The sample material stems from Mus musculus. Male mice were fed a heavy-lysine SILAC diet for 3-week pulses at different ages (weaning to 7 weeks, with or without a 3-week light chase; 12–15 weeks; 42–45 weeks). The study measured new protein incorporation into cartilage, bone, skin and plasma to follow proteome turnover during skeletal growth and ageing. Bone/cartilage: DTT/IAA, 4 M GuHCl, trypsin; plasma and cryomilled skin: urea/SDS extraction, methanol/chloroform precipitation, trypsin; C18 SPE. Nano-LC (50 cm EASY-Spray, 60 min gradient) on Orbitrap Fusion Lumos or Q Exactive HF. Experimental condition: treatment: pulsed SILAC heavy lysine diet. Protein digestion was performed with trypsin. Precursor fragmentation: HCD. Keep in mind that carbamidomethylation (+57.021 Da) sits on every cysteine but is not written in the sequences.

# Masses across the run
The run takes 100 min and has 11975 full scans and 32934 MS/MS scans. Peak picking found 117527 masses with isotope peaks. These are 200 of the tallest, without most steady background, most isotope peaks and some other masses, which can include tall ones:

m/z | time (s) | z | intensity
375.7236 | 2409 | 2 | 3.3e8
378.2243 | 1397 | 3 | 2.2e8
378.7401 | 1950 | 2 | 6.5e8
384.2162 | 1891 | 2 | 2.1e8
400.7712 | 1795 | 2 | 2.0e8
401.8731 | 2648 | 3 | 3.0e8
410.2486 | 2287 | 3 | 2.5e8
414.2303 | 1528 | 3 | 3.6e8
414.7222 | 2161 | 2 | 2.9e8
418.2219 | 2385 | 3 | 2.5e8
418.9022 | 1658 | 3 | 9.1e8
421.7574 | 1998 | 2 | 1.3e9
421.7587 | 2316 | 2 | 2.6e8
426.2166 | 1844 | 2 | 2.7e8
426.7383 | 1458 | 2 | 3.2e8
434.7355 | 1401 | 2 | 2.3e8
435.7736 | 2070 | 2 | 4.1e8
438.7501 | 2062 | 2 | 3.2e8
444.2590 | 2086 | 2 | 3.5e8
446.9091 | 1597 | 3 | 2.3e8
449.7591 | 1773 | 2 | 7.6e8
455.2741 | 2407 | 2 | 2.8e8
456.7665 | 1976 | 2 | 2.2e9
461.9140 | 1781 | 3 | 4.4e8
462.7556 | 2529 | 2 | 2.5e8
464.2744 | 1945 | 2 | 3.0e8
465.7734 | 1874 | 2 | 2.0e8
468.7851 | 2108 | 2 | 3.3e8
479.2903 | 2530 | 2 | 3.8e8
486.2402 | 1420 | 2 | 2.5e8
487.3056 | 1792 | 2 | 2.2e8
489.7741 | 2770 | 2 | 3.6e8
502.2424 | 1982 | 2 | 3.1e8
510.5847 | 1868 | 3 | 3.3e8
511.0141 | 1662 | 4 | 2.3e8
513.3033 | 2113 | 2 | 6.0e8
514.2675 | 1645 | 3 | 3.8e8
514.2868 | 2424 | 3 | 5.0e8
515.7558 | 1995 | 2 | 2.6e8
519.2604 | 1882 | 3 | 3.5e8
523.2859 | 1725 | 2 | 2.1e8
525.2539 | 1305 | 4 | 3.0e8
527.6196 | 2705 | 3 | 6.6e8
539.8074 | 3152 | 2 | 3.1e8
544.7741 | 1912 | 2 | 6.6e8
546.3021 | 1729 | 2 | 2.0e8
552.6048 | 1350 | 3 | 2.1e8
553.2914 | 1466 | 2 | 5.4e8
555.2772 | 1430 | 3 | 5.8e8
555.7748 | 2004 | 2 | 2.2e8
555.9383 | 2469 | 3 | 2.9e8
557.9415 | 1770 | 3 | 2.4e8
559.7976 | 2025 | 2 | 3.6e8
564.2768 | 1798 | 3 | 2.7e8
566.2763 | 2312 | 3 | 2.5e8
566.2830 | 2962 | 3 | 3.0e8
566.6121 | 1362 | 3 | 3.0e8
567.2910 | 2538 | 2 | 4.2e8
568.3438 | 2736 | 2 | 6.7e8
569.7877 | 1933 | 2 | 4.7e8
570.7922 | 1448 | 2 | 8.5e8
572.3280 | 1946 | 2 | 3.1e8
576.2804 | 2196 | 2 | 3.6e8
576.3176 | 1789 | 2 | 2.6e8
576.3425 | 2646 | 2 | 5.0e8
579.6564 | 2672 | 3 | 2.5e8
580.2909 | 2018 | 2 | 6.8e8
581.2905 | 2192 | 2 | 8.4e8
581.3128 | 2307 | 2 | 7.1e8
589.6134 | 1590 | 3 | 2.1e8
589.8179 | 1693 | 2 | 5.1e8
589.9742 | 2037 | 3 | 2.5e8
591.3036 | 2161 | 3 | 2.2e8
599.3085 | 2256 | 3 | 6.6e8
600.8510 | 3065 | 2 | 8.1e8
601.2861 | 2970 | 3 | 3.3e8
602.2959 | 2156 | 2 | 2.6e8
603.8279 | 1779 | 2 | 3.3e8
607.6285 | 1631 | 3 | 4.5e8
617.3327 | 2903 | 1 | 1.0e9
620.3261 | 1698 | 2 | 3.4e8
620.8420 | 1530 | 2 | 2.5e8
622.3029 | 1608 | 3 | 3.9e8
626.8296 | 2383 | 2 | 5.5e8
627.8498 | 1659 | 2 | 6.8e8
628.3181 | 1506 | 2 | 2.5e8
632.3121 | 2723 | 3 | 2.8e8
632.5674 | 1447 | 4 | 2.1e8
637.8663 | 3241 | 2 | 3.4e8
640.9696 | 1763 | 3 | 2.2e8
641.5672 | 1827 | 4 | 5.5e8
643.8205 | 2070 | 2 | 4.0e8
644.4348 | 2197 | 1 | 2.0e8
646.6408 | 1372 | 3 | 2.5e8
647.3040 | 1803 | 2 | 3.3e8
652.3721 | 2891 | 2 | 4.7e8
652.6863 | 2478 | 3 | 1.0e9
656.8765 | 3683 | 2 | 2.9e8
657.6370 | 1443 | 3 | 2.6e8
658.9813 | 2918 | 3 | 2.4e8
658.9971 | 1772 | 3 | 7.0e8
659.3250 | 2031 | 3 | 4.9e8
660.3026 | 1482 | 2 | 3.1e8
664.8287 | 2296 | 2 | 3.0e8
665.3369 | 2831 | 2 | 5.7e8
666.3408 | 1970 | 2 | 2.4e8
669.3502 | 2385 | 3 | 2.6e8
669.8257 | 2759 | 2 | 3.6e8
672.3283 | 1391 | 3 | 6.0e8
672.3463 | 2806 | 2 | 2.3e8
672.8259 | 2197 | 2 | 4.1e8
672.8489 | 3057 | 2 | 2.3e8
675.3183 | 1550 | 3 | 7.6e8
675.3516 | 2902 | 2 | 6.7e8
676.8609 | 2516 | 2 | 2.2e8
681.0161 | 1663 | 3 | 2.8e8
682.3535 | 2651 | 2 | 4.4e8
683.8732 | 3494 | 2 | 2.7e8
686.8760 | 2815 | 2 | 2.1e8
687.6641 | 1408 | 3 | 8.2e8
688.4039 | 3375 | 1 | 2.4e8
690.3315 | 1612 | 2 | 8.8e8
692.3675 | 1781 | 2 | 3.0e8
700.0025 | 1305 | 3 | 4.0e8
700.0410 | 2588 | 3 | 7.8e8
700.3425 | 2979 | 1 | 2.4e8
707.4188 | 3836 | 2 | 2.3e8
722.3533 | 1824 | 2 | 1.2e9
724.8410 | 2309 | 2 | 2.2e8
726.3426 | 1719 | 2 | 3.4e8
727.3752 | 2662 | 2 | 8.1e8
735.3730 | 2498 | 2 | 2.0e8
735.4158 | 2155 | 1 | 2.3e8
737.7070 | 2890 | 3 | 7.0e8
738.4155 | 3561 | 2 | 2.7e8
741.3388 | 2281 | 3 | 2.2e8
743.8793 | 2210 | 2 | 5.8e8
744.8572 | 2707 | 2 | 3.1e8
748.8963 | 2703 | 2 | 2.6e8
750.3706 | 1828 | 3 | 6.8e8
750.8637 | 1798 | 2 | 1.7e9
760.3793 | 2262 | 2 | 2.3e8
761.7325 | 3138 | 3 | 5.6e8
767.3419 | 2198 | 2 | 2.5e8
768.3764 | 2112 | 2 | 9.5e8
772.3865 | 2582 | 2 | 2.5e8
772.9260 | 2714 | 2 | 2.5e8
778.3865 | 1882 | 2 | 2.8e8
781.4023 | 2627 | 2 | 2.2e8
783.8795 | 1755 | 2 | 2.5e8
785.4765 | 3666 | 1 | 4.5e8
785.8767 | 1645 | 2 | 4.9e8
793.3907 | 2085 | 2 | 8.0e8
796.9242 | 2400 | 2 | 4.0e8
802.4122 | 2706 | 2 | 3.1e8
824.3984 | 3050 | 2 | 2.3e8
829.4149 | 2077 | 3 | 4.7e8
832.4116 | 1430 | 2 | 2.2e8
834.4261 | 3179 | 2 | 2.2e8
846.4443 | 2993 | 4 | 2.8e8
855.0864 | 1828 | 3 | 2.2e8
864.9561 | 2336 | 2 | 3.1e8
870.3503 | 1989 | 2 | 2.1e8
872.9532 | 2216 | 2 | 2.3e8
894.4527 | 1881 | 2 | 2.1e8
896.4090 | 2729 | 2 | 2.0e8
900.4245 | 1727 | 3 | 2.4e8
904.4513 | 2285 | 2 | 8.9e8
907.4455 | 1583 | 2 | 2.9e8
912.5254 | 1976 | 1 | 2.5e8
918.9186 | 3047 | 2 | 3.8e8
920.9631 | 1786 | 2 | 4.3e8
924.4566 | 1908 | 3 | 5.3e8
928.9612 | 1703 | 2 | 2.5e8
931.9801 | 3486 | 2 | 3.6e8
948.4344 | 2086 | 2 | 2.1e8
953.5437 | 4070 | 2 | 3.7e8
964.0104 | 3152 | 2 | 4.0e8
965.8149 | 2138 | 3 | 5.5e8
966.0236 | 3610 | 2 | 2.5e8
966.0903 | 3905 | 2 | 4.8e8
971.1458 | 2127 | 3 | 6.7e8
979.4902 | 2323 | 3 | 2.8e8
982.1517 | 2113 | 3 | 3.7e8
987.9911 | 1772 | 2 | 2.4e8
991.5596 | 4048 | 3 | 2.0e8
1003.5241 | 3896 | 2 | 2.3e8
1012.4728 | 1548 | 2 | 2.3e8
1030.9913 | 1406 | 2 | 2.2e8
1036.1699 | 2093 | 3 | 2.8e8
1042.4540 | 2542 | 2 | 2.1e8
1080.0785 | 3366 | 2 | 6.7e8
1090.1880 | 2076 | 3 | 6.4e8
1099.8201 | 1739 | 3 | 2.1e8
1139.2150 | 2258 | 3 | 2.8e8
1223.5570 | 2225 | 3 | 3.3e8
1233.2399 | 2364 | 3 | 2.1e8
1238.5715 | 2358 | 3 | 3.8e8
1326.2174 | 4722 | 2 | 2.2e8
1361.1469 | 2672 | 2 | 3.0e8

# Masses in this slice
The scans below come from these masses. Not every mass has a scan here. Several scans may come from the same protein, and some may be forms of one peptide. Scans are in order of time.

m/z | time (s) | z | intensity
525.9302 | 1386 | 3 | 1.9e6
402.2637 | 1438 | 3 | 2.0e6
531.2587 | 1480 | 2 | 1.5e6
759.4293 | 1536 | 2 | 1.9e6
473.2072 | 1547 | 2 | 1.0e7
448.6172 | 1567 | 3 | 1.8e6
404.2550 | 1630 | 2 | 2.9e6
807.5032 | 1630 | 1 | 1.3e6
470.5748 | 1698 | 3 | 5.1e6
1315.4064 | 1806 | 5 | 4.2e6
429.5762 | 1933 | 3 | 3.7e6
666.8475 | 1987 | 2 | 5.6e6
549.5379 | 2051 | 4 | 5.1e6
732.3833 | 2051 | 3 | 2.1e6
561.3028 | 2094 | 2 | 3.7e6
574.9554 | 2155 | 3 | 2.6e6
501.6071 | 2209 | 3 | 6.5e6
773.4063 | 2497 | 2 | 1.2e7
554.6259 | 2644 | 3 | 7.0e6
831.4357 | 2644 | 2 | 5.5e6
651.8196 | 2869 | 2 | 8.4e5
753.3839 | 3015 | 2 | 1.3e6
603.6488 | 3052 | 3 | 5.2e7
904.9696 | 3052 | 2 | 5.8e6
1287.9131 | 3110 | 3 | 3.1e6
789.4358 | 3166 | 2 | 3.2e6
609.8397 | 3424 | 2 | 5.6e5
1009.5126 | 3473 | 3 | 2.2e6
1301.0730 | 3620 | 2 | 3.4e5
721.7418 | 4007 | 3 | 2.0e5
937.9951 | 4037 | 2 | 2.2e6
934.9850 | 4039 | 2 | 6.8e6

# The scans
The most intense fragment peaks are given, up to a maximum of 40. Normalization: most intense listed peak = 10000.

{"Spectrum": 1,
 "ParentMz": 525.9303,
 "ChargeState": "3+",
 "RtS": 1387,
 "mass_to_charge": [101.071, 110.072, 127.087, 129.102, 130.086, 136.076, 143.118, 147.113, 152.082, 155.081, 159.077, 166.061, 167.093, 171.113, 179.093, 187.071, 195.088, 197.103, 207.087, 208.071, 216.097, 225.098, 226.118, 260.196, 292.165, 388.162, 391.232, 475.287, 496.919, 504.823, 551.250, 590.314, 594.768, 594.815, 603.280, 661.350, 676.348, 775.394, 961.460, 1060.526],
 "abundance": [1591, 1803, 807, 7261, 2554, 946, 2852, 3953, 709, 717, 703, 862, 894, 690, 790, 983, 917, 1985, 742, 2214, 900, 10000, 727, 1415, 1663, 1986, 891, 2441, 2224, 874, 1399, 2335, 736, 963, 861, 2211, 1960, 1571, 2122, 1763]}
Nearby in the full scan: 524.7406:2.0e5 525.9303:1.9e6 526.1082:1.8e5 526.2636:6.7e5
Plausible peptides:
1. SHYKVGENADSQIK, very high
Identified fragments: 147.113 (y1) | 260.196 (y2) | 475.287 (y4) | 590.314 (y5) | 661.350 (y6) | 775.394 (y7) | 961.460 (y9) | 1060.526 (y10) | 594.815 (y11^2) | 676.348 (y12^2) | 496.919 (y13^3) | 225.098 (b2) | 388.162 (b3) | 551.250 (b10^2) | 594.768 (b11^2) | 129.102 (y1-H2O) | 130.086 (y1-NH3) | 207.087 (b2-H2O) | 197.103 (a2) | 159.077 (internal GE-CO) | 187.071 (internal GE) | 216.097 (internal SQ) | 292.165 (internal YK) | 391.232 (internal YKV) | 101.071 (immonium Q) | 110.072 (immonium H) | 136.076 (immonium Y)

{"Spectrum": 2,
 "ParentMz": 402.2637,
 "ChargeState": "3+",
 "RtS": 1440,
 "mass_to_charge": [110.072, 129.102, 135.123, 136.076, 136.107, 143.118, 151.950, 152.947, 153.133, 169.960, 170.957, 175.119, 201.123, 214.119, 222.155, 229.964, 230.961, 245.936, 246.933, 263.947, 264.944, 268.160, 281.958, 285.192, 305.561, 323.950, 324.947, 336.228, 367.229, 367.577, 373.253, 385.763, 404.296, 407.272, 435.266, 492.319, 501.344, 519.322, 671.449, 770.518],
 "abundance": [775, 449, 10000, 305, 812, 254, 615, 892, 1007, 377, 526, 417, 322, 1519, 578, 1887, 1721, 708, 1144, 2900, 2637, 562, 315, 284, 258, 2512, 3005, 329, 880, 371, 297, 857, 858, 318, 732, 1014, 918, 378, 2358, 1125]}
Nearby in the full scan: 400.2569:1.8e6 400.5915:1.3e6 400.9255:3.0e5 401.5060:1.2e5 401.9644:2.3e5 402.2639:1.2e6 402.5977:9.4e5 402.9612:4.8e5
Plausible peptides:
1. SK(+6)GGVVGIK(+6)VDK(+6), very high
Identified fragments: 153.133 (y1) | 268.160 (y2) | 367.229 (y3) | 501.344 (y4) | 671.449 (y6) | 336.228 (y6^2) | 770.518 (y7) | 385.763 (y7^2) | 492.319 (y10^2) | 373.253 (y11^3) | 222.155 (b2) | 435.266 (b5) | 135.123 (y1-H2O) | 136.107 (y1-NH3) | 407.272 (a5) | 214.119 (internal GGV) | 404.296 (internal VGIK(+6))

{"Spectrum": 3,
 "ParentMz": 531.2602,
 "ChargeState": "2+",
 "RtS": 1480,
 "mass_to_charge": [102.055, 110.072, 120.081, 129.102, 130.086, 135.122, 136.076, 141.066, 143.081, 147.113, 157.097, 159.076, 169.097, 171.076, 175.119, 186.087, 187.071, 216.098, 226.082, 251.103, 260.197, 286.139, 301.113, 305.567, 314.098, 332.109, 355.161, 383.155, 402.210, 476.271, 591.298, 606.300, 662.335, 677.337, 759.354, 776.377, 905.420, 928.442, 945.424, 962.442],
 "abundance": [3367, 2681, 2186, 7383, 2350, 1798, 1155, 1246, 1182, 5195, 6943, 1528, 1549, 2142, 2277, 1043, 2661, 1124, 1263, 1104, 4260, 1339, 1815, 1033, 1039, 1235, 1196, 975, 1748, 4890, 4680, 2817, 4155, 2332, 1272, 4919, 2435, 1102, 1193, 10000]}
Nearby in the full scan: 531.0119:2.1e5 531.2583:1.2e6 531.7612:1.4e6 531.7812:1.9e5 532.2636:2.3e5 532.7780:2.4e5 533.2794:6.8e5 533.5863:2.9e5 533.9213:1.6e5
Plausible peptides:
1. VGENADSQ(deam)IK, very high
Identified fragments: 147.113 (y1) | 260.197 (y2) | 476.271 (y4) | 591.298 (y5) | 662.335 (y6) | 776.377 (y7) | 905.420 (y8) | 962.442 (y9) | 157.097 (b2) | 286.139 (b3) | 130.086 (y1-NH3) | 759.354 (y7-NH3) | 945.424 (y9-NH3) | 383.155 (b4-NH3) | 129.102 (a2) | 159.076 (internal GE-CO) | 186.087 (internal NA) | 187.071 (internal GE) | 301.113 (internal GEN) | 314.098 (internal DSQ(deam)-H2O) | 332.109 (internal DSQ(deam)) | 102.055 (immonium E)

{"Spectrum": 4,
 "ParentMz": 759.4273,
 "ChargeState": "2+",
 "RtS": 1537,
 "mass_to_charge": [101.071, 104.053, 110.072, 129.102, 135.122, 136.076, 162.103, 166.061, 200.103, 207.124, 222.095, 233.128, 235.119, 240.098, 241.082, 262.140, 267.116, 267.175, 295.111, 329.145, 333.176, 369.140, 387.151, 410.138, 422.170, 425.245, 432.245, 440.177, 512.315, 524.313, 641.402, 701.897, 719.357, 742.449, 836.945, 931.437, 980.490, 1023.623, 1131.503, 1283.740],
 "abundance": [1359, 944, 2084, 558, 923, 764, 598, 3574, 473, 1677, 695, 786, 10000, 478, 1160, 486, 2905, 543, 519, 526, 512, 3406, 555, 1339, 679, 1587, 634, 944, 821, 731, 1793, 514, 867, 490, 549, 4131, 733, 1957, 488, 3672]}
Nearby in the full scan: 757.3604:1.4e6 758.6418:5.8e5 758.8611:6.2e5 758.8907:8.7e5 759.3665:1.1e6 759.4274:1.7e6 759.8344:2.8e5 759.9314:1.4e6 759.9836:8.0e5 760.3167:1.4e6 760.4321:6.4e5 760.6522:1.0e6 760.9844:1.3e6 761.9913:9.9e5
Plausible peptides:
1. PHPYPALTPEQK(+6)K(+6), low
Identified fragments: 641.402 (y5) | 742.449 (y6) | 1023.623 (y9) | 512.315 (y9^2) | 1283.740 (y11) | 235.119 (b2) | 135.122 (y1-H2O) | 701.897 (y12-H2O^2) | 207.124 (a2) | 101.071 (immonium Q) | 110.072 (immonium H) | 136.076 (immonium Y)

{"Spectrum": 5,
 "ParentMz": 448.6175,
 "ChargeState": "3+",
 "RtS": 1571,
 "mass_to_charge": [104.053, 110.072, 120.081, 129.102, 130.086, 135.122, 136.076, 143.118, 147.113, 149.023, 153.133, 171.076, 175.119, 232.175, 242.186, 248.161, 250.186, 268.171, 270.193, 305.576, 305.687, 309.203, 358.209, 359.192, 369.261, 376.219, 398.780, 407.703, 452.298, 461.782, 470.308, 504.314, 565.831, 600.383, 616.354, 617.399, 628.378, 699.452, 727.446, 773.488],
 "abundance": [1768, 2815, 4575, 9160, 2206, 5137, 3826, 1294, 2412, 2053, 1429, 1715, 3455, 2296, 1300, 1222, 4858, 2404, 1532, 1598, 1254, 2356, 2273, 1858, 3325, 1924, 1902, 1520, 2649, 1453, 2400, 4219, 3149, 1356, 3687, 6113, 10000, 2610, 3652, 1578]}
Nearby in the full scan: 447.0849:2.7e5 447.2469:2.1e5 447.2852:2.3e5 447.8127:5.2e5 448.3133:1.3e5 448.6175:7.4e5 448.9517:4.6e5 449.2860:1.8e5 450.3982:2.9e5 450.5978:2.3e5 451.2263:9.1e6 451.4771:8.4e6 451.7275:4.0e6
Plausible peptides:
1. RLVTTGVLKQTK, very high
Identified fragments: 147.113 (y1) | 248.161 (y2) | 376.219 (y3) | 504.314 (y4) | 617.399 (y5) | 309.203 (y5^2) | 773.488 (y7) | 270.193 (b2) | 369.261 (b3) | 470.308 (b4) | 628.378 (b6) | 727.446 (b7) | 129.102 (y1-H2O) | 130.086 (y1-NH3) | 358.209 (y3-H2O) | 359.192 (y3-NH3) | 452.298 (b4-H2O) | 305.687 (b6-H2O^2) | 600.383 (a6) | 699.452 (a7) | 242.186 (internal LK)

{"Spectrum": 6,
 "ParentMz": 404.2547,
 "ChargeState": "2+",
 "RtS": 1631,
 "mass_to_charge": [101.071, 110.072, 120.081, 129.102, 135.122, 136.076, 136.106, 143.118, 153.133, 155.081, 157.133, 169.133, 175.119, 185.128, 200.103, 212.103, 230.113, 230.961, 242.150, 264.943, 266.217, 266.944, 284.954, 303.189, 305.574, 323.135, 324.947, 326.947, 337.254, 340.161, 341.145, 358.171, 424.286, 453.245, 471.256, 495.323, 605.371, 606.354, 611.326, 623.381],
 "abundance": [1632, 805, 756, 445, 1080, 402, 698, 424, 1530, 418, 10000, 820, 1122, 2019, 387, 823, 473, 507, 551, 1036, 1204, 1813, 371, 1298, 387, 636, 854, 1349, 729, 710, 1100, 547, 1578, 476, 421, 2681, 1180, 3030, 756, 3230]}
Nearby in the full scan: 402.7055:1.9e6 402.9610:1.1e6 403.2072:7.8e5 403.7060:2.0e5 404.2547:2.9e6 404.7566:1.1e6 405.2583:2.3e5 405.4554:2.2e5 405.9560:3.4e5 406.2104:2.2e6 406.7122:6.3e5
Plausible peptides:
1. ALQASALK(+6), very high
Identified fragments: 153.133 (y1) | 266.217 (y2) | 337.254 (y3) | 424.286 (y4) | 495.323 (y5) | 623.381 (y6) | 185.128 (b2) | 471.256 (b5) | 135.122 (y1-H2O) | 136.106 (y1-NH3) | 605.371 (y6-H2O) | 606.354 (y6-NH3) | 303.189 (y6-H2O^2) | 453.245 (b5-H2O) | 157.133 (a2) | 200.103 (internal QA) | 212.103 (internal ASA-H2O) | 230.113 (internal ASA) | 242.150 (internal LQ) | 358.171 (internal QASA) | 101.071 (immonium Q)

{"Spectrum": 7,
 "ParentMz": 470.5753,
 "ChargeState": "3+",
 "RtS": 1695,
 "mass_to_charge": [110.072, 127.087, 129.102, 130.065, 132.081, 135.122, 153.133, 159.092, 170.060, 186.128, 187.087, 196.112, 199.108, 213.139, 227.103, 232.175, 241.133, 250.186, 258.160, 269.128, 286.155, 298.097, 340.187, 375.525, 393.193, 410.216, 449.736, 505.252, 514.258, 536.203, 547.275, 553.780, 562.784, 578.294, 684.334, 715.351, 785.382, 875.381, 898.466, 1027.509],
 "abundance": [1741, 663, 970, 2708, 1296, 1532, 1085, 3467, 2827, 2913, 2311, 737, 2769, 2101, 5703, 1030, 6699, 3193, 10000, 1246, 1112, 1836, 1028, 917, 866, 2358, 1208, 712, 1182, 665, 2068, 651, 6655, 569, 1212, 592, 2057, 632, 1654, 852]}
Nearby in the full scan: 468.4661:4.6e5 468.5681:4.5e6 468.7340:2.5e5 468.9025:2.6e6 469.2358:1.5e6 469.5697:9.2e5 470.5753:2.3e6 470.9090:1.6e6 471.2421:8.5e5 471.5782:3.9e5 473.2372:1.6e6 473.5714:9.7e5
Plausible peptides:
1. WVPEITHHCPK(+6), very high
Identified fragments: 153.133 (y1) | 250.186 (y2) | 410.216 (y3) | 547.275 (y4) | 684.334 (y5) | 785.382 (y6) | 393.193 (y6^2) | 898.466 (y7) | 449.736 (y7^2) | 1027.509 (y8) | 514.258 (y8^2) | 562.784 (y9^2) | 375.525 (y9^3) | 286.155 (b2) | 135.122 (y1-H2O) | 232.175 (y2-H2O) | 505.252 (y8-H2O^2) | 553.780 (y9-H2O^2) | 258.160 (a2) | 199.108 (internal PE-CO) | 227.103 (internal PE) | 298.097 (internal HC) | 340.187 (internal PEI) | 536.203 (internal THHC) | 578.294 (internal PEITH) | 715.351 (internal PEITHH) | 110.072 (immonium H) | 159.092 (immonium W)

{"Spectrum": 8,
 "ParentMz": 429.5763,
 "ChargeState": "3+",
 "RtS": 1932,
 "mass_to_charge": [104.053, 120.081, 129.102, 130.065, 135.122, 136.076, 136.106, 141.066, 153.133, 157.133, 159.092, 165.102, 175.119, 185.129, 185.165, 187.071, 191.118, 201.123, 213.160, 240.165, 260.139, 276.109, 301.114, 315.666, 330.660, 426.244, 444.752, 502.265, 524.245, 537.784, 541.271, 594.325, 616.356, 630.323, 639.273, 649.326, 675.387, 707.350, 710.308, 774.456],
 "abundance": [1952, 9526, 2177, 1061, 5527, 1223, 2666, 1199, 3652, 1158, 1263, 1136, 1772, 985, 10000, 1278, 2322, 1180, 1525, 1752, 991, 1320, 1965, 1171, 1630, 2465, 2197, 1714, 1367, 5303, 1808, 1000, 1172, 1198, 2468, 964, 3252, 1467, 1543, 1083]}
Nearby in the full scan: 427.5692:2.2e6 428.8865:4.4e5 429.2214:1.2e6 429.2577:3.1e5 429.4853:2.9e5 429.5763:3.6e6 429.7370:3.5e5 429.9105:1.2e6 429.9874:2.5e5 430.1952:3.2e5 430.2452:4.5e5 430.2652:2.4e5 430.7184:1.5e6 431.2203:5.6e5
Plausible peptides:
1. VIADNVK(+6)DWSK(+6), very high
Identified fragments: 153.133 (y1) | 240.165 (y2) | 426.244 (y3) | 541.271 (y4) | 675.387 (y5) | 774.456 (y6) | 444.752 (y7^2) | 502.265 (y8^2) | 537.784 (y9^2) | 594.325 (y10^2) | 213.160 (b2) | 135.122 (y1-H2O) | 136.106 (y1-NH3) | 524.245 (y4-NH3) | 185.165 (a2) | 157.133 (internal IA-CO) | 185.129 (internal IA) | 187.071 (internal AD) | 301.114 (internal ADN) | 159.092 (immonium W)

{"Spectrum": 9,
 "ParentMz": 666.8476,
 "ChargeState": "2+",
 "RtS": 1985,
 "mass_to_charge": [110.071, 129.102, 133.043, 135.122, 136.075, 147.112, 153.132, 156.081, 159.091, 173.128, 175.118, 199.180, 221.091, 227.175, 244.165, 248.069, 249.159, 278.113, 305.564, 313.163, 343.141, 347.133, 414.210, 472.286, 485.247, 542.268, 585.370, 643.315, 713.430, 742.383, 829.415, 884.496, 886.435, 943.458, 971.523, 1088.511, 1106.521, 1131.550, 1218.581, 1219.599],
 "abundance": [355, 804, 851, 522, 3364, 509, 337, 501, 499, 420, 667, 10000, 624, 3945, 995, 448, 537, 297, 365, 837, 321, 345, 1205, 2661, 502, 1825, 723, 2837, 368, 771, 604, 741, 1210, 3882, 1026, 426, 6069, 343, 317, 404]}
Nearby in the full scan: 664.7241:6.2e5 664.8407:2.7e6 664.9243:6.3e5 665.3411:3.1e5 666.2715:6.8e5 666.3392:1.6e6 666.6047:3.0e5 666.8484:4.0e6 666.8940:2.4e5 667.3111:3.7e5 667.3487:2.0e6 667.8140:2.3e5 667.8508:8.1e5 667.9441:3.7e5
Plausible peptides:
1. IIYGGSVTGATCK(+6), very high
Identified fragments: 153.132 (y1) | 313.163 (y2) | 414.210 (y3) | 485.247 (y4) | 542.268 (y5) | 643.315 (y6) | 742.383 (y7) | 829.415 (y8) | 886.435 (y9) | 943.458 (y10) | 1106.521 (y11) | 1219.599 (y12) | 227.175 (b2) | 135.122 (y1-H2O) | 1088.511 (y11-H2O) | 199.180 (a2) | 221.091 (internal YG) | 278.113 (internal YGG) | 133.043 (immonium C(cam)) | 136.075 (immonium Y)

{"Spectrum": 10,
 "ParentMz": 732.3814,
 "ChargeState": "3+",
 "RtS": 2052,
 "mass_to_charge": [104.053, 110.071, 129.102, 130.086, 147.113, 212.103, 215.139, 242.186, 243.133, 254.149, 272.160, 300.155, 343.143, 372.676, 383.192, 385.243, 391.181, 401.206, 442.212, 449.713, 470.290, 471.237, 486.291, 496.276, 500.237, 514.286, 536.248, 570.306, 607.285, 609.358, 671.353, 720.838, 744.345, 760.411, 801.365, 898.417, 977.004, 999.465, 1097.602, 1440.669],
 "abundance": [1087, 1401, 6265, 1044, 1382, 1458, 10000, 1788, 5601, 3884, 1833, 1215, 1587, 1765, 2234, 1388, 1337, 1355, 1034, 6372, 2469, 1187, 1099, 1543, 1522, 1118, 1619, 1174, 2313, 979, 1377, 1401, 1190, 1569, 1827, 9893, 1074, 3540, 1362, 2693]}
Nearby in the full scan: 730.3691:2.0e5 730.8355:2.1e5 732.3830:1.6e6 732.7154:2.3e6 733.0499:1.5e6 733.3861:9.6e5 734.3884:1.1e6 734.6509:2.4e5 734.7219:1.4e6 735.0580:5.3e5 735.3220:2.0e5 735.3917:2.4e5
Plausible peptides:
1. LEGTLLKPNMVTPGHACTQK, very high
Identified fragments: 147.113 (y1) | 536.248 (y4) | 607.285 (y5) | 744.345 (y6) | 372.676 (y6^2) | 801.365 (y7) | 898.417 (y8) | 449.713 (y8^2) | 999.465 (y9) | 500.237 (y9^2) | 1440.669 (y13) | 720.838 (y13^2) | 977.004 (y18^2) | 243.133 (b2) | 300.155 (b3) | 401.206 (b4) | 514.286 (b5) | 1097.602 (b10) | 129.102 (y1-H2O) | 130.086 (y1-NH3) | 383.192 (b4-H2O) | 496.276 (b5-H2O) | 609.358 (b6-H2O) | 215.139 (a2) | 272.160 (a3) | 486.291 (a5) | 212.103 (internal PN) | 242.186 (internal LK) | 343.143 (internal PNM) | 385.243 (internal GTLL) | 442.212 (internal PNMV) | 471.237 (internal KPNM) | 104.053 (immonium M) | 110.071 (immonium H)

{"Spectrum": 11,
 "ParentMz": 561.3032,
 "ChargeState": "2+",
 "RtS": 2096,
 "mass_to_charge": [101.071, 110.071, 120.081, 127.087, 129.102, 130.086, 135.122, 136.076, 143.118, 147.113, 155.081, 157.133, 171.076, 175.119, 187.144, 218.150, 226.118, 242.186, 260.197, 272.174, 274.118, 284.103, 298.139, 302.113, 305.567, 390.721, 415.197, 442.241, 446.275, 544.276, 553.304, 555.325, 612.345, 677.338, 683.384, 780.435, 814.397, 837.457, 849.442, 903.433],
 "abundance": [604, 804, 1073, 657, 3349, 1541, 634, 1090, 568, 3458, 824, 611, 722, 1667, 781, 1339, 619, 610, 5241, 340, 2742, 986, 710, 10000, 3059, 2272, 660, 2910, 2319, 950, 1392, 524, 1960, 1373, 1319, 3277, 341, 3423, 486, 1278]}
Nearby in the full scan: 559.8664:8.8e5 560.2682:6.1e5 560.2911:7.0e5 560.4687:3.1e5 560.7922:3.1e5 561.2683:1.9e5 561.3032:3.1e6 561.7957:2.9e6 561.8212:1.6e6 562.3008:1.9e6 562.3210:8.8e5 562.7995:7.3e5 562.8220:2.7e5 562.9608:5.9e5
Plausible peptides: no confident match

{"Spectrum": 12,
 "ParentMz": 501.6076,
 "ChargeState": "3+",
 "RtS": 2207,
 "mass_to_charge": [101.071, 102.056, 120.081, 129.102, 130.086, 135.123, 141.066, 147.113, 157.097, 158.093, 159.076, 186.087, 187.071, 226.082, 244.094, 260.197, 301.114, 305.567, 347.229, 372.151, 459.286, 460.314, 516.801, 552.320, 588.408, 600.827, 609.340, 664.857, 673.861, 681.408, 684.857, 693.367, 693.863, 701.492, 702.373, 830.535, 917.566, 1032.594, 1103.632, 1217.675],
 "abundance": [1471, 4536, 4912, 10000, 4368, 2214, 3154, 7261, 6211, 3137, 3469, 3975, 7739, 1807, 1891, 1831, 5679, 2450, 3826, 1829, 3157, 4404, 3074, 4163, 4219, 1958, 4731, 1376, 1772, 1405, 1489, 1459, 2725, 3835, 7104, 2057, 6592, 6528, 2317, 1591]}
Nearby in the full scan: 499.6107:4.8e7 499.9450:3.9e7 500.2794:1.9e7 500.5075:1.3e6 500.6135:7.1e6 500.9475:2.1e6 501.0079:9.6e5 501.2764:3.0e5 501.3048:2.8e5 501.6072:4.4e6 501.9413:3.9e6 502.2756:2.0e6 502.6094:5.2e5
Relative to scan 3, the neutral mass is about 441.30 Da heavier. The peaks in common include scan 3's b2, y1 and y2. Moved by the same mass: scan 3's y4 to 917.566 (y8 here), y5 to 1032.594 (y9 here), y6 to 1103.632 (y10 here), y7 to 1217.675 (y11 here).
Plausible peptides:
1. VGENADSQ(deam)IKLSIK, very high
Identified fragments: 147.113 (y1) | 260.197 (y2) | 347.229 (y3) | 460.314 (y4) | 588.408 (y5) | 701.492 (y6) | 830.535 (y7) | 917.566 (y8) | 459.286 (y8^2) | 1032.594 (y9) | 516.801 (y9^2) | 1103.632 (y10) | 552.320 (y10^2) | 1217.675 (y11) | 609.340 (y11^2) | 673.861 (y12^2) | 702.373 (y13^2) | 157.097 (b2) | 130.086 (y1-NH3) | 600.827 (y11-NH3^2) | 664.857 (y12-H2O^2) | 693.367 (y13-H2O^2) | 693.863 (y13-NH3^2) | 129.102 (a2) | 158.093 (internal NA-CO) | 159.076 (internal GE-CO) | 186.087 (internal NA) | 187.071 (internal GE) | 226.082 (internal EN-H2O) | 244.094 (internal EN) | 301.114 (internal GEN) | 372.151 (internal GENA) | 102.056 (immonium E)

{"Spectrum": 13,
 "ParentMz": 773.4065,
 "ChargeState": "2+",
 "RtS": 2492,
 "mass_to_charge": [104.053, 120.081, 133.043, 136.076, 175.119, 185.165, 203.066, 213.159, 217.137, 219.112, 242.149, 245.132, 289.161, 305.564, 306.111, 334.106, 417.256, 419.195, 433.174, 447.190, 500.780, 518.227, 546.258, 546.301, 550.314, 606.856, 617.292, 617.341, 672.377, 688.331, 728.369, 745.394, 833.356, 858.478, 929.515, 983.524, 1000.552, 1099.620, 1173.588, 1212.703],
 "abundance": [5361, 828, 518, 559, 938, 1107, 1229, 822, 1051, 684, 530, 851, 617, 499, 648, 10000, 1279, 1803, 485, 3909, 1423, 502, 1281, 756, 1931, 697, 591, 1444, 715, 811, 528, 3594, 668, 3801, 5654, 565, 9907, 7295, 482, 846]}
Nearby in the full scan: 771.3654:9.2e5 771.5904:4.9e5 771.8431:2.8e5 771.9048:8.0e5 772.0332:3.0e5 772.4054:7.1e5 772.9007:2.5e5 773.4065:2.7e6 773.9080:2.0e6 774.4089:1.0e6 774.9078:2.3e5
Plausible peptides:
1. SDMIVAAIQAEKNR, very high
Identified fragments: 175.119 (y1) | 289.161 (y2) | 417.256 (y3) | 546.301 (y4) | 617.341 (y5) | 745.394 (y6) | 858.478 (y7) | 929.515 (y8) | 1000.552 (y9) | 500.780 (y9^2) | 1099.620 (y10) | 550.314 (y10^2) | 1212.703 (y11) | 606.856 (y11^2) | 672.377 (y12^2) | 203.066 (b2) | 334.106 (b3) | 447.190 (b4) | 546.258 (b5) | 617.292 (b6) | 688.331 (b7) | 728.369 (y6-NH3) | 983.524 (y9-NH3) | 306.111 (a3) | 419.195 (a4) | 185.165 (internal IV-CO) | 213.159 (internal IV) | 217.137 (internal MI-CO) | 242.149 (internal IQ) | 245.132 (internal MI) | 104.053 (immonium M)

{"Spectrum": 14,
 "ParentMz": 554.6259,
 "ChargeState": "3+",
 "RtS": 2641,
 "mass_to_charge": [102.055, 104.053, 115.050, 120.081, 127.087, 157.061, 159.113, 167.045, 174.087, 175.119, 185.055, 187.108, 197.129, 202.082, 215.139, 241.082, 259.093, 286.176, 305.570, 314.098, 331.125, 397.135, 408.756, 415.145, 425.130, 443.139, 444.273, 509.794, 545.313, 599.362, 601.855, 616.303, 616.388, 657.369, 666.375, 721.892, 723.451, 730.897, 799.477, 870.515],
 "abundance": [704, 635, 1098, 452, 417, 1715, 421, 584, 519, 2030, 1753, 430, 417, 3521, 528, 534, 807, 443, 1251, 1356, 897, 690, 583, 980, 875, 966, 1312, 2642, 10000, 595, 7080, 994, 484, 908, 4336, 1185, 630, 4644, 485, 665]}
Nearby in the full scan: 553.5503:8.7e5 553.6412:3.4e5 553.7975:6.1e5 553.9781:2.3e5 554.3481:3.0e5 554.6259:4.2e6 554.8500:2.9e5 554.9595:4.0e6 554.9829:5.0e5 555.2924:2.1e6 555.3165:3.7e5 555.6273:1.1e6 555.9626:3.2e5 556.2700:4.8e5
Plausible peptides:
1. SNEEIAMATVTALRR, very high
Identified fragments: 175.119 (y1) | 616.388 (y5) | 408.756 (y7^2) | 444.273 (y8^2) | 509.794 (y9^2) | 545.313 (y10^2) | 601.855 (y11^2) | 666.375 (y12^2) | 730.897 (y13^2) | 202.082 (b2) | 331.125 (b3) | 599.362 (y5-NH3) | 799.477 (y7-NH3) | 870.515 (y8-NH3) | 657.369 (y12-H2O^2) | 721.892 (y13-H2O^2) | 185.055 (b2-NH3) | 314.098 (b3-NH3) | 443.139 (b4-NH3) | 174.087 (a2) | 241.082 (internal EE-H2O) | 259.093 (internal EE) | 286.176 (internal TAL) | 102.055 (immonium E) | 104.053 (immonium M)

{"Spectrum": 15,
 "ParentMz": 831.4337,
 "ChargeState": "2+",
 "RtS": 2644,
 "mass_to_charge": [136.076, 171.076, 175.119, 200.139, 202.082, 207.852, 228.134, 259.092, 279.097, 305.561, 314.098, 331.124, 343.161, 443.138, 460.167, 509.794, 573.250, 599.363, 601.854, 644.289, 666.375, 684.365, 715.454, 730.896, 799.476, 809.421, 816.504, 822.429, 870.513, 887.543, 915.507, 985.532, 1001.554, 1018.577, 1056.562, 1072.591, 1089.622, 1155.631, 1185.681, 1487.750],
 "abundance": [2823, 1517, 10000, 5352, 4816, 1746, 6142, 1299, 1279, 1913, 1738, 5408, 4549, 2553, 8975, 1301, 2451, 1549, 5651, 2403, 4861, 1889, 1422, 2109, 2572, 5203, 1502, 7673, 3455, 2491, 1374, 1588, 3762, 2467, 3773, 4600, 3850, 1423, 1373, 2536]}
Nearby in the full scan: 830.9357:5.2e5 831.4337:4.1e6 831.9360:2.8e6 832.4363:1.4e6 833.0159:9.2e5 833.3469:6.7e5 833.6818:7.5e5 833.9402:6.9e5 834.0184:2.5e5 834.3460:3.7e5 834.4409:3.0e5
The same neutral mass as scan 14, in a different charge state and at about the same time. Shared peaks include scan 14's b2, b3, y1, y9^2, y11^2, y12^2 and y13^2.
Plausible peptides:
1. SNEEIAMATVTALRR, very high
Identified fragments: 175.119 (y1) | 715.454 (y6) | 816.504 (y7) | 887.543 (y8) | 1018.577 (y9) | 509.794 (y9^2) | 1089.622 (y10) | 601.854 (y11^2) | 666.375 (y12^2) | 730.896 (y13^2) | 202.082 (b2) | 331.124 (b3) | 460.167 (b4) | 573.250 (b5) | 644.289 (b6) | 1487.750 (b14) | 599.363 (y5-NH3) | 799.476 (y7-NH3) | 870.513 (y8-NH3) | 1001.554 (y9-NH3) | 1072.591 (y10-NH3) | 1185.681 (y11-NH3) | 314.098 (b3-NH3) | 443.138 (b4-NH3) | 822.429 (parent-H2O^2) | 259.092 (internal EE)

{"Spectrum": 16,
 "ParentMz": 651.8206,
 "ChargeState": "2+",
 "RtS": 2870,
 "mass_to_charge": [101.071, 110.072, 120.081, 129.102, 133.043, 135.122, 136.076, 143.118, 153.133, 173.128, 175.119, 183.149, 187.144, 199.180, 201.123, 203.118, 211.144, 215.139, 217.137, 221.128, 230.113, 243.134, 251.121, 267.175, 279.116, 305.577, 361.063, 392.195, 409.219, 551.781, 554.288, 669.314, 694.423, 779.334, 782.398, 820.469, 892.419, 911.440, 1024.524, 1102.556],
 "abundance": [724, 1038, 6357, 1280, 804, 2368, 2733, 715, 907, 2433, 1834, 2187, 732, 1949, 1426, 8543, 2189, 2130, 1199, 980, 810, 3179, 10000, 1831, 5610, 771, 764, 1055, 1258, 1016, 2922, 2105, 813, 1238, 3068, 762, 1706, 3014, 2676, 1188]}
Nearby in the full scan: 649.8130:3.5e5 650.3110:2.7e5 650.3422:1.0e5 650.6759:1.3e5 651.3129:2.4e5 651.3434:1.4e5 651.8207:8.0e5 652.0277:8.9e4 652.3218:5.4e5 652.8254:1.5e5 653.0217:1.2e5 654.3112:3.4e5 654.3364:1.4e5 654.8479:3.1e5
Plausible peptides:
1. FMIELDGTENK(+6), very high
Identified fragments: 153.133 (y1) | 267.175 (y2) | 554.288 (y5) | 669.314 (y6) | 782.398 (y7) | 911.440 (y8) | 1024.524 (y9) | 279.116 (b2) | 135.122 (y1-H2O) | 251.121 (a2) | 215.139 (internal IE-CO) | 243.134 (internal IE) | 120.081 (immonium F)

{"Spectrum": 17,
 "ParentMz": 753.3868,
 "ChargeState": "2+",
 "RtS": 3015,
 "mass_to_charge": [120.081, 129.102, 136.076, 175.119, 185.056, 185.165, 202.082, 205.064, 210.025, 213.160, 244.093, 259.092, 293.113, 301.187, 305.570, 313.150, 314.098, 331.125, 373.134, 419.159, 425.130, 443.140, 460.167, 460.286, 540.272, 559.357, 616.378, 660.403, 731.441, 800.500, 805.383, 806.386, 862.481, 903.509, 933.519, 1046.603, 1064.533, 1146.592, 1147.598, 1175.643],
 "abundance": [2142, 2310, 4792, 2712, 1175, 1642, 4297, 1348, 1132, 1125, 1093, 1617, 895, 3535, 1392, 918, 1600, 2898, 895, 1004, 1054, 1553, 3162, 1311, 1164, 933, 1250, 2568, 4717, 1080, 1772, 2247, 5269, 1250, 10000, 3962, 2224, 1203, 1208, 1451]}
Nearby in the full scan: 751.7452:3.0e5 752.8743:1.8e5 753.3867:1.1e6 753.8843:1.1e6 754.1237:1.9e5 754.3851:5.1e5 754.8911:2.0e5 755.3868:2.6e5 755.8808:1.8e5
Against scan 15, the neutral mass is about 156.09 Da lighter. Shared peaks include that scan's b2, b3, b4 and y1. Moved by the same mass: scan 15's y6 to 559.357 (y5 here), y7 to 660.403 (y6 here), y8 to 731.441 (y7 here), y9 to 862.481 (y8 here), y10 to 933.519 (y9 here).
Plausible peptides:
1. SNEEIAMATVTALR, very high
Identified fragments: 175.119 (y1) | 460.286 (y4) | 559.357 (y5) | 660.403 (y6) | 731.441 (y7) | 862.481 (y8) | 933.519 (y9) | 1046.603 (y10) | 1175.643 (y11) | 202.082 (b2) | 331.125 (b3) | 460.167 (b4) | 185.056 (b2-NH3) | 314.098 (b3-NH3) | 443.140 (b4-NH3) | 244.093 (internal NE) | 259.092 (internal EE) | 373.134 (internal NEE)

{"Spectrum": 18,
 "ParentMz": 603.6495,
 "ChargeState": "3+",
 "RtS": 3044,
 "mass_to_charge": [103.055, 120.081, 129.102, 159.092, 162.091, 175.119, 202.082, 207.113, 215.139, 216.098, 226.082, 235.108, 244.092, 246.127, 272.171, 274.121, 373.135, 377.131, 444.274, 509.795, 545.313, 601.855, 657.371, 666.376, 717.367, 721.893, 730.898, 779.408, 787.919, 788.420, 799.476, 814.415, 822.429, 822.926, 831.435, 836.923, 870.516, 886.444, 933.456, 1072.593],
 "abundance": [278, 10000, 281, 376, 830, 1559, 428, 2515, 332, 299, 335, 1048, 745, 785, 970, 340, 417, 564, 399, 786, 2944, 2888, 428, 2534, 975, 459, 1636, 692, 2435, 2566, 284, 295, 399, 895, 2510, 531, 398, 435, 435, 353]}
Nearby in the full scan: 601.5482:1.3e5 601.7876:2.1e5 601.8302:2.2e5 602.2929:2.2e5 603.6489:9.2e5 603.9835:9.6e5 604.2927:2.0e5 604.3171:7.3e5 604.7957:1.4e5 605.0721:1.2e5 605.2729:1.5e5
Against scan 14, the neutral mass is about 147.07 Da heavier. Recurring here: scan 14's y1, y8^2, y9^2, y10^2, y11^2, y12^2 and y13^2.
Plausible peptides:
1. FSNEEIAMATVTALRR, very high
Identified fragments: 175.119 (y1) | 444.274 (y8^2) | 509.795 (y9^2) | 545.313 (y10^2) | 601.855 (y11^2) | 666.376 (y12^2) | 730.898 (y13^2) | 787.919 (y14^2) | 831.435 (y15^2) | 235.108 (b2) | 799.476 (y7-NH3) | 870.516 (y8-NH3) | 1072.593 (y10-NH3) | 657.371 (y12-H2O^2) | 721.893 (y13-H2O^2) | 779.408 (y14-NH3^2) | 822.429 (y15-H2O^2) | 822.926 (y15-NH3^2) | 207.113 (a2) | 202.082 (internal SN) | 216.098 (internal NE-CO) | 226.082 (internal NE-H2O) | 244.092 (internal NE) | 274.121 (internal AMA) | 373.135 (internal NEE) | 120.081 (immonium F) | 788.420 (y14^2 isotope)

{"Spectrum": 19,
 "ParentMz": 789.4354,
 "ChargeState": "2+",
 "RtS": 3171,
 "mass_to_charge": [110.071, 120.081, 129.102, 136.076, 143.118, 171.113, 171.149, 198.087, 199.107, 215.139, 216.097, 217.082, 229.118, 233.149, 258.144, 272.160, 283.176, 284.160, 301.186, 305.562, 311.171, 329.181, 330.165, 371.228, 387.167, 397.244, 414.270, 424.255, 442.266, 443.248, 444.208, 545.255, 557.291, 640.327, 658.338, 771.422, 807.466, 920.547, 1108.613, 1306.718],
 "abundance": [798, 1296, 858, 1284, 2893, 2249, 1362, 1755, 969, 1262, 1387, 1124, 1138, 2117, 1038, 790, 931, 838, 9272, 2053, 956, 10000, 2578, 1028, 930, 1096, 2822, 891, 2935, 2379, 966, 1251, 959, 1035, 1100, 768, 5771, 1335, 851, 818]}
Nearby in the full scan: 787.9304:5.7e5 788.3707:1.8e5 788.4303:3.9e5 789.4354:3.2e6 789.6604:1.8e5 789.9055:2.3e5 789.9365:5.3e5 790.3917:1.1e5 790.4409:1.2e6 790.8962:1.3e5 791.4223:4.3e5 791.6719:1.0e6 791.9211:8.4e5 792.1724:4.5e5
Plausible peptides:
1. GLTPTGMLPSGVLSGGK(+6), moderate
Identified fragments: 807.466 (y9) | 920.547 (y10) | 1108.613 (y12) | 1306.718 (y14) | 171.113 (b2) | 272.160 (b3) | 143.118 (a2) | 258.144 (internal LSG) | 387.167 (internal PTGM)

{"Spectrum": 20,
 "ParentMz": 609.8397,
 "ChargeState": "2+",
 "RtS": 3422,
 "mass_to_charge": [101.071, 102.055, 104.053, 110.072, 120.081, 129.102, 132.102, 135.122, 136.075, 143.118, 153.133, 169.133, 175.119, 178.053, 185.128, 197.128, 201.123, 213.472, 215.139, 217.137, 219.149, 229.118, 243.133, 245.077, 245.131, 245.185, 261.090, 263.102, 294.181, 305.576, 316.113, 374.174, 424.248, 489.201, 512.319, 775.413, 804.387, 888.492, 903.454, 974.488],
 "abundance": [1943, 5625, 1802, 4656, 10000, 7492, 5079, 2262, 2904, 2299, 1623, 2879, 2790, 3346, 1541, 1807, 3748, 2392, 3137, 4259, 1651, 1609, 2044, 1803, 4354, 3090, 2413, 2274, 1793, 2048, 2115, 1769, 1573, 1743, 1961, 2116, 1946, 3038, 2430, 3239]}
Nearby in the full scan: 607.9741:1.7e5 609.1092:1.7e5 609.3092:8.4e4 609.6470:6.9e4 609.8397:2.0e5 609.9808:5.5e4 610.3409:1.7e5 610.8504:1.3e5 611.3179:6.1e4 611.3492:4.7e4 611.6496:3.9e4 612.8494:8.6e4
Plausible peptides:
1. GLKNVFDEAIL, moderate
Identified fragments: 132.102 (y1) | 245.185 (y2) | 512.319 (b5) | 903.454 (b8) | 974.488 (b9) | 143.118 (a2) | 316.113 (internal DEA) | 102.055 (immonium E) | 120.081 (immonium F)

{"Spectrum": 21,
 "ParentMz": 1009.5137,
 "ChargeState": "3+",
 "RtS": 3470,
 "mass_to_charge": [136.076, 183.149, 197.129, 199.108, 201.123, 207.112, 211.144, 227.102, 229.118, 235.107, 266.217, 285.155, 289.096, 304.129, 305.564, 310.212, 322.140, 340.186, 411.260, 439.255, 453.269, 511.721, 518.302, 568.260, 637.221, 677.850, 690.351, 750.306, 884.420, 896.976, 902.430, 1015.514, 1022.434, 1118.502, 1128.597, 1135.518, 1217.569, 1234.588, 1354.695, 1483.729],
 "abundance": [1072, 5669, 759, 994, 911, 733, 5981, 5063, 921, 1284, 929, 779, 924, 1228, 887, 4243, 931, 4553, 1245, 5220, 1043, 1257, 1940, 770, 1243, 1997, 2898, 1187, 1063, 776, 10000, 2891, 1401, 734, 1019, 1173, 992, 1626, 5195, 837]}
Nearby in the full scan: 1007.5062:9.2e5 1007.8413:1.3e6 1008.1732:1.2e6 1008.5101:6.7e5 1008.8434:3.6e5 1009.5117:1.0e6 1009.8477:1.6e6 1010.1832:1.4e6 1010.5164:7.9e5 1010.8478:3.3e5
Plausible peptides:
1. YASICQQNGIVPIVEPEILPDGDHDLK(+6), very high
Identified fragments: 266.217 (y2) | 518.302 (y4) | 690.351 (y6) | 902.430 (y8) | 1015.514 (y9) | 1128.597 (y10) | 1354.695 (y12) | 677.850 (y12^2) | 1483.729 (y13) | 896.976 (y16^2) | 235.107 (b2) | 322.140 (b3) | 1022.434 (b9) | 1135.518 (b10) | 1234.588 (b11) | 884.420 (y8-H2O) | 304.129 (b3-H2O) | 1118.502 (b10-NH3) | 1217.569 (b11-NH3) | 207.112 (a2) | 183.149 (internal PI-CO) | 197.129 (internal VP) | 199.108 (internal EP-CO) | 201.123 (internal SI) | 211.144 (internal PI) | 227.102 (internal EP) | 229.118 (internal VE) | 285.155 (internal NGI) | 289.096 (internal CQ) | 310.212 (internal IVP) | 340.186 (internal PEI) | 439.255 (internal PIVE) | 453.269 (internal PEIL) | 637.221 (internal PDGDHD) | 136.076 (immonium Y)

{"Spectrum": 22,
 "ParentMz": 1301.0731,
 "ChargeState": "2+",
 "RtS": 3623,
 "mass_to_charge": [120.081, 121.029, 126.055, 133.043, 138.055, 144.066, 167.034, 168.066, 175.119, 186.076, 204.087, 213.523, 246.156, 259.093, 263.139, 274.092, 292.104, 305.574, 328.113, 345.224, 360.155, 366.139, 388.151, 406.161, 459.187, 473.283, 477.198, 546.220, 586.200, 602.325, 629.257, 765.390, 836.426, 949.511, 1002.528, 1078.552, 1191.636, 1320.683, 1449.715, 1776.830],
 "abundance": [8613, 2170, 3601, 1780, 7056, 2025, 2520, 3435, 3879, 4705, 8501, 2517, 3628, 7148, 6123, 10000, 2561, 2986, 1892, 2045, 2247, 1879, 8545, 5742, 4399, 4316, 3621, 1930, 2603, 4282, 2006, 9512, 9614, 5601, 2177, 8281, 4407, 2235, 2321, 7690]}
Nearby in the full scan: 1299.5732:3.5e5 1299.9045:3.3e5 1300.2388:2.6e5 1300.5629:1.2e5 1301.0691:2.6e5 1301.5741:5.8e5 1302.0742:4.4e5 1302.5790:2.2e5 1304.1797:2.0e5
Plausible peptides:
1. EEFASTCPDDEEIELAYEQVAR, very high
Identified fragments: 175.119 (y1) | 246.156 (y2) | 345.224 (y3) | 473.283 (y4) | 602.325 (y5) | 765.390 (y6) | 836.426 (y7) | 949.511 (y8) | 1078.552 (y9) | 1191.636 (y10) | 1320.683 (y11) | 1449.715 (y12) | 1776.830 (y15) | 259.093 (b2) | 406.161 (b3) | 477.198 (b4) | 388.151 (b3-H2O) | 459.187 (b4-H2O) | 546.220 (b5-H2O) | 328.113 (internal PDD) | 586.200 (internal PDDEE) | 120.081 (immonium F) | 133.043 (immonium C(cam))

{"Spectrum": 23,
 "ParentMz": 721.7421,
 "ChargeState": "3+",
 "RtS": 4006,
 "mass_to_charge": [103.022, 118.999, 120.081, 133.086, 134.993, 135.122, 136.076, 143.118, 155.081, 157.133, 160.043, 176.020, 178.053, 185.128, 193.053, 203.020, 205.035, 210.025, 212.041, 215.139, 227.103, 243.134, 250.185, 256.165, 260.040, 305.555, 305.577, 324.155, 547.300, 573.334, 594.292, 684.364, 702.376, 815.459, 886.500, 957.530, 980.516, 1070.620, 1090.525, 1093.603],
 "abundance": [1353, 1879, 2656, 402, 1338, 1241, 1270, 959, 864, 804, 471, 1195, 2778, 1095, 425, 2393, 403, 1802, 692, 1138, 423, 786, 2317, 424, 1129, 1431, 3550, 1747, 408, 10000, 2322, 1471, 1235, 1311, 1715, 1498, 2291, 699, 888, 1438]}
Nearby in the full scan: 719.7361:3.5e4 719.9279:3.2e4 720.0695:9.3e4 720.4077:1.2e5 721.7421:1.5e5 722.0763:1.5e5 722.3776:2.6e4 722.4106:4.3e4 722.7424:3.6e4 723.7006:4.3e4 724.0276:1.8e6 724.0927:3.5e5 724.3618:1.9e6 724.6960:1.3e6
Plausible peptides:
1. GLK(+6)NVFDEAILAALEPPEPK(+6), high
Identified fragments: 250.185 (y2) | 573.334 (y5) | 702.376 (y6) | 815.459 (y7) | 886.500 (y8) | 957.530 (y9) | 1070.620 (y10) | 980.516 (b9) | 1093.603 (b10) | 547.300 (b10^2) | 135.122 (y1-H2O) | 684.364 (y6-H2O) | 143.118 (a2) | 157.133 (internal AI-CO) | 185.128 (internal AI) | 215.139 (internal LE-CO) | 227.103 (internal EP) | 243.134 (internal LE) | 256.165 (internal LAA) | 324.155 (internal EPP) | 120.081 (immonium F)

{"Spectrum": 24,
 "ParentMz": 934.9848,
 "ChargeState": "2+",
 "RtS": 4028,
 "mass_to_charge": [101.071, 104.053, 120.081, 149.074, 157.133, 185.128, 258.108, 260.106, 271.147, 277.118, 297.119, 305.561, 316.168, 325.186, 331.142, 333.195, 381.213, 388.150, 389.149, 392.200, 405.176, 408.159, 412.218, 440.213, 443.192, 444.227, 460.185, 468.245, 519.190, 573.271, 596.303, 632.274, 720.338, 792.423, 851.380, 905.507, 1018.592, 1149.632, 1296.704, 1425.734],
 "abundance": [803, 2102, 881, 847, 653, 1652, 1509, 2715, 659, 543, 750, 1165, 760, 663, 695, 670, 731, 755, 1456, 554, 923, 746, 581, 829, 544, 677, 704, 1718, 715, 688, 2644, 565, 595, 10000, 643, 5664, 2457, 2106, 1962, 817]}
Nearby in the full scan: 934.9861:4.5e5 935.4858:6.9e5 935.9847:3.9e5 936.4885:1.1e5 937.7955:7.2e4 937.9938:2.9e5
Plausible peptides:
1. LAMQEFMILPVGASSFK, very high
Identified fragments: 381.213 (y3) | 468.245 (y4) | 596.303 (y6) | 792.423 (y8) | 905.507 (y9) | 1018.592 (y10) | 1149.632 (y11) | 1296.704 (y12) | 1425.734 (y13) | 185.128 (b2) | 316.168 (b3) | 444.227 (b4) | 573.271 (b5) | 720.338 (b6) | 851.380 (b7) | 157.133 (a2) | 258.108 (internal QE) | 260.106 (internal MQ) | 277.118 (internal EF) | 325.186 (internal PVGA) | 331.142 (internal AMQ) | 389.149 (internal MQE) | 392.200 (internal FMI) | 405.176 (internal QEF) | 408.159 (internal EFM) | 412.218 (internal PVGAS) | 460.185 (internal AMQE) | 101.071 (immonium Q) | 104.053 (immonium M) | 120.081 (immonium F)

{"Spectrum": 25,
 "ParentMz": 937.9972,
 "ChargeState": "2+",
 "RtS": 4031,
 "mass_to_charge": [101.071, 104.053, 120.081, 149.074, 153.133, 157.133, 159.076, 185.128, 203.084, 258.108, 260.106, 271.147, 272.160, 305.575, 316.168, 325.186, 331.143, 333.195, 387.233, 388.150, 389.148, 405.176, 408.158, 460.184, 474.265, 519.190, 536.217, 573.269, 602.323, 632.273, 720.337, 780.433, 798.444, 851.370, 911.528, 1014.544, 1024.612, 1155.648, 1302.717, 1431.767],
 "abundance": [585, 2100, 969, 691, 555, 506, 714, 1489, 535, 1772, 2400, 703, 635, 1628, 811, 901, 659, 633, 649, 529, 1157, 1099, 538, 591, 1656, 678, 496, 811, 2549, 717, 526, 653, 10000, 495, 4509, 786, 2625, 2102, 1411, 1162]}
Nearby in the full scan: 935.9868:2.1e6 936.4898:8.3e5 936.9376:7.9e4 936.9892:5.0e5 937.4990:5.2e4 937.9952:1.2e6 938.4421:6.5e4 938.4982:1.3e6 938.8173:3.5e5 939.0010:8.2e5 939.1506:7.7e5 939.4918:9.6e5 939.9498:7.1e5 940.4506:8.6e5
Compared with scan 24, the neutral mass is about 6.02 Da heavier. Recurring here: that scan's b2, b3, b5, b6 and b7. Shifted by that mass: that scan's y3 to 387.233, y4 to 474.265, y6 to 602.323, y8 to 798.444, y9 to 911.528.
Plausible peptides:
1. LAMQEFMILPVGASSFK(+6), very high
Identified fragments: 153.133 (y1) | 387.233 (y3) | 474.265 (y4) | 602.323 (y6) | 798.444 (y8) | 911.528 (y9) | 1024.612 (y10) | 1155.648 (y11) | 1302.717 (y12) | 1431.767 (y13) | 185.128 (b2) | 316.168 (b3) | 573.269 (b5) | 720.337 (b6) | 851.370 (b7) | 780.433 (y8-H2O) | 157.133 (a2) | 159.076 (internal AS) | 203.084 (internal AM) | 258.108 (internal QE) | 260.106 (internal MQ) | 325.186 (internal PVGA) | 331.143 (internal AMQ) | 389.148 (internal MQE) | 405.176 (internal QEF) | 408.158 (internal EFM) | 460.184 (internal AMQE) | 536.217 (internal MQEF) | 101.071 (immonium Q) | 104.053 (immonium M) | 120.081 (immonium F)

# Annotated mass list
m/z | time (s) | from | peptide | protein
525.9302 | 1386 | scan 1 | SHYKVGENADSQIK | H1-0
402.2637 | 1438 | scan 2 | SK(+6)GGVVGIK(+6)VDK(+6) | Aldoa
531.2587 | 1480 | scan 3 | VGENADSQ(deam)IK | H1-0
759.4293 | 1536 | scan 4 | PHPYPALTPEQK(+6)K(+6) (uncertain) | Aldoa, if the peptide is right
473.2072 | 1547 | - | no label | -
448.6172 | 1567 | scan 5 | RLVTTGVLKQTK | H1-0
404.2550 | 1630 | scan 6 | ALQASALK(+6) | Aldoa
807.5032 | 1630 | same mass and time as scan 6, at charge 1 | ALQASALK(+6) | Aldoa
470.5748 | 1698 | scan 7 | WVPEITHHCPK(+6) | Cdc42
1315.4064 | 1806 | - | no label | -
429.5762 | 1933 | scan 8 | VIADNVK(+6)DWSK(+6) | Tpi1
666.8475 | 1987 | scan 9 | IIYGGSVTGATCK(+6) | Tpi1
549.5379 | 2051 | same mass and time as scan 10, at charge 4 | LEGTLLKPNMVTPGHACTQK | Aldoa
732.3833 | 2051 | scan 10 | LEGTLLKPNMVTPGHACTQK | Aldoa
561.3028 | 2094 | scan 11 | no label | -
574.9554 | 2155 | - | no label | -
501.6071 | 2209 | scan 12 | VGENADSQ(deam)IKLSIK | H1-0
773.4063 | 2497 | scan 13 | SDMIVAAIQAEKNR | H1-0
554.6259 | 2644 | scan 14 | SNEEIAMATVTALRR | Aldoa
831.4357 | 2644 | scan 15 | SNEEIAMATVTALRR | Aldoa
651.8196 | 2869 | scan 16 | FMIELDGTENK(+6) | Eno3
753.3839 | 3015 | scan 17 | SNEEIAMATVTALR | Aldoa
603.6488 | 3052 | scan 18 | FSNEEIAMATVTALRR | Aldoa
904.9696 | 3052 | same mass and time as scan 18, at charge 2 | FSNEEIAMATVTALRR | Aldoa
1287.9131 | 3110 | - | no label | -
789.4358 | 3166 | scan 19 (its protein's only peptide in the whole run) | GLTPTGMLPSGVLSGGK(+6) (uncertain) | Ppp3ca, if the peptide is right (rests on one peptide)
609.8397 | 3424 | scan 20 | GLKNVFDEAIL (uncertain) | Cdc42, if the peptide is right
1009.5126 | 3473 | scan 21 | YASICQQNGIVPIVEPEILPDGDHDLK(+6) | Aldoa (or a close relative)
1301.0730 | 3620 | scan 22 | EEFASTCPDDEEIELAYEQVAR | Clic1
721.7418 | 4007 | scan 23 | GLK(+6)NVFDEAILAALEPPEPK(+6) | Cdc42
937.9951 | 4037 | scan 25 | LAMQEFMILPVGASSFK(+6) | Eno3
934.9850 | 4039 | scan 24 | LAMQEFMILPVGASSFK | Eno3

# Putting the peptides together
- Scans 1, 3, 5, 12 and 13: 5 peptides of Histone H1.0 (H1-0, P10922). These scans cover residues 29-42 and 56-85 of its 194 residues.
- Scans 2, 6, 10, 14, 15, 17, 18 and 21: 7 peptides of Fructose-bisphosphate aldolase A (Aldoa, P05064). These scans cover residues 100-111, 174-200, 224-259 and 305-312 of its 364 residues. 1 of the peptides could also come from a close relative. Scan 4 may belong here too.
- Scans 7 and 23: 2 peptides of Cell division control protein 42 homolog (Cdc42, P60766). These scans cover residues 97-107 and 164-183 of its 191 residues. Scan 20 may belong here too.
- Scans 8 and 9: 2 peptides of Triosephosphate isomerase (Tpi1, P17751). These scans cover residues 150-160 and 207-219 of its 249 residues.
- Scans 16, 24 and 25: 2 peptides of Beta-enolase (Eno3, P21550). These scans cover residues 93-103 and 163-179 of its 434 residues.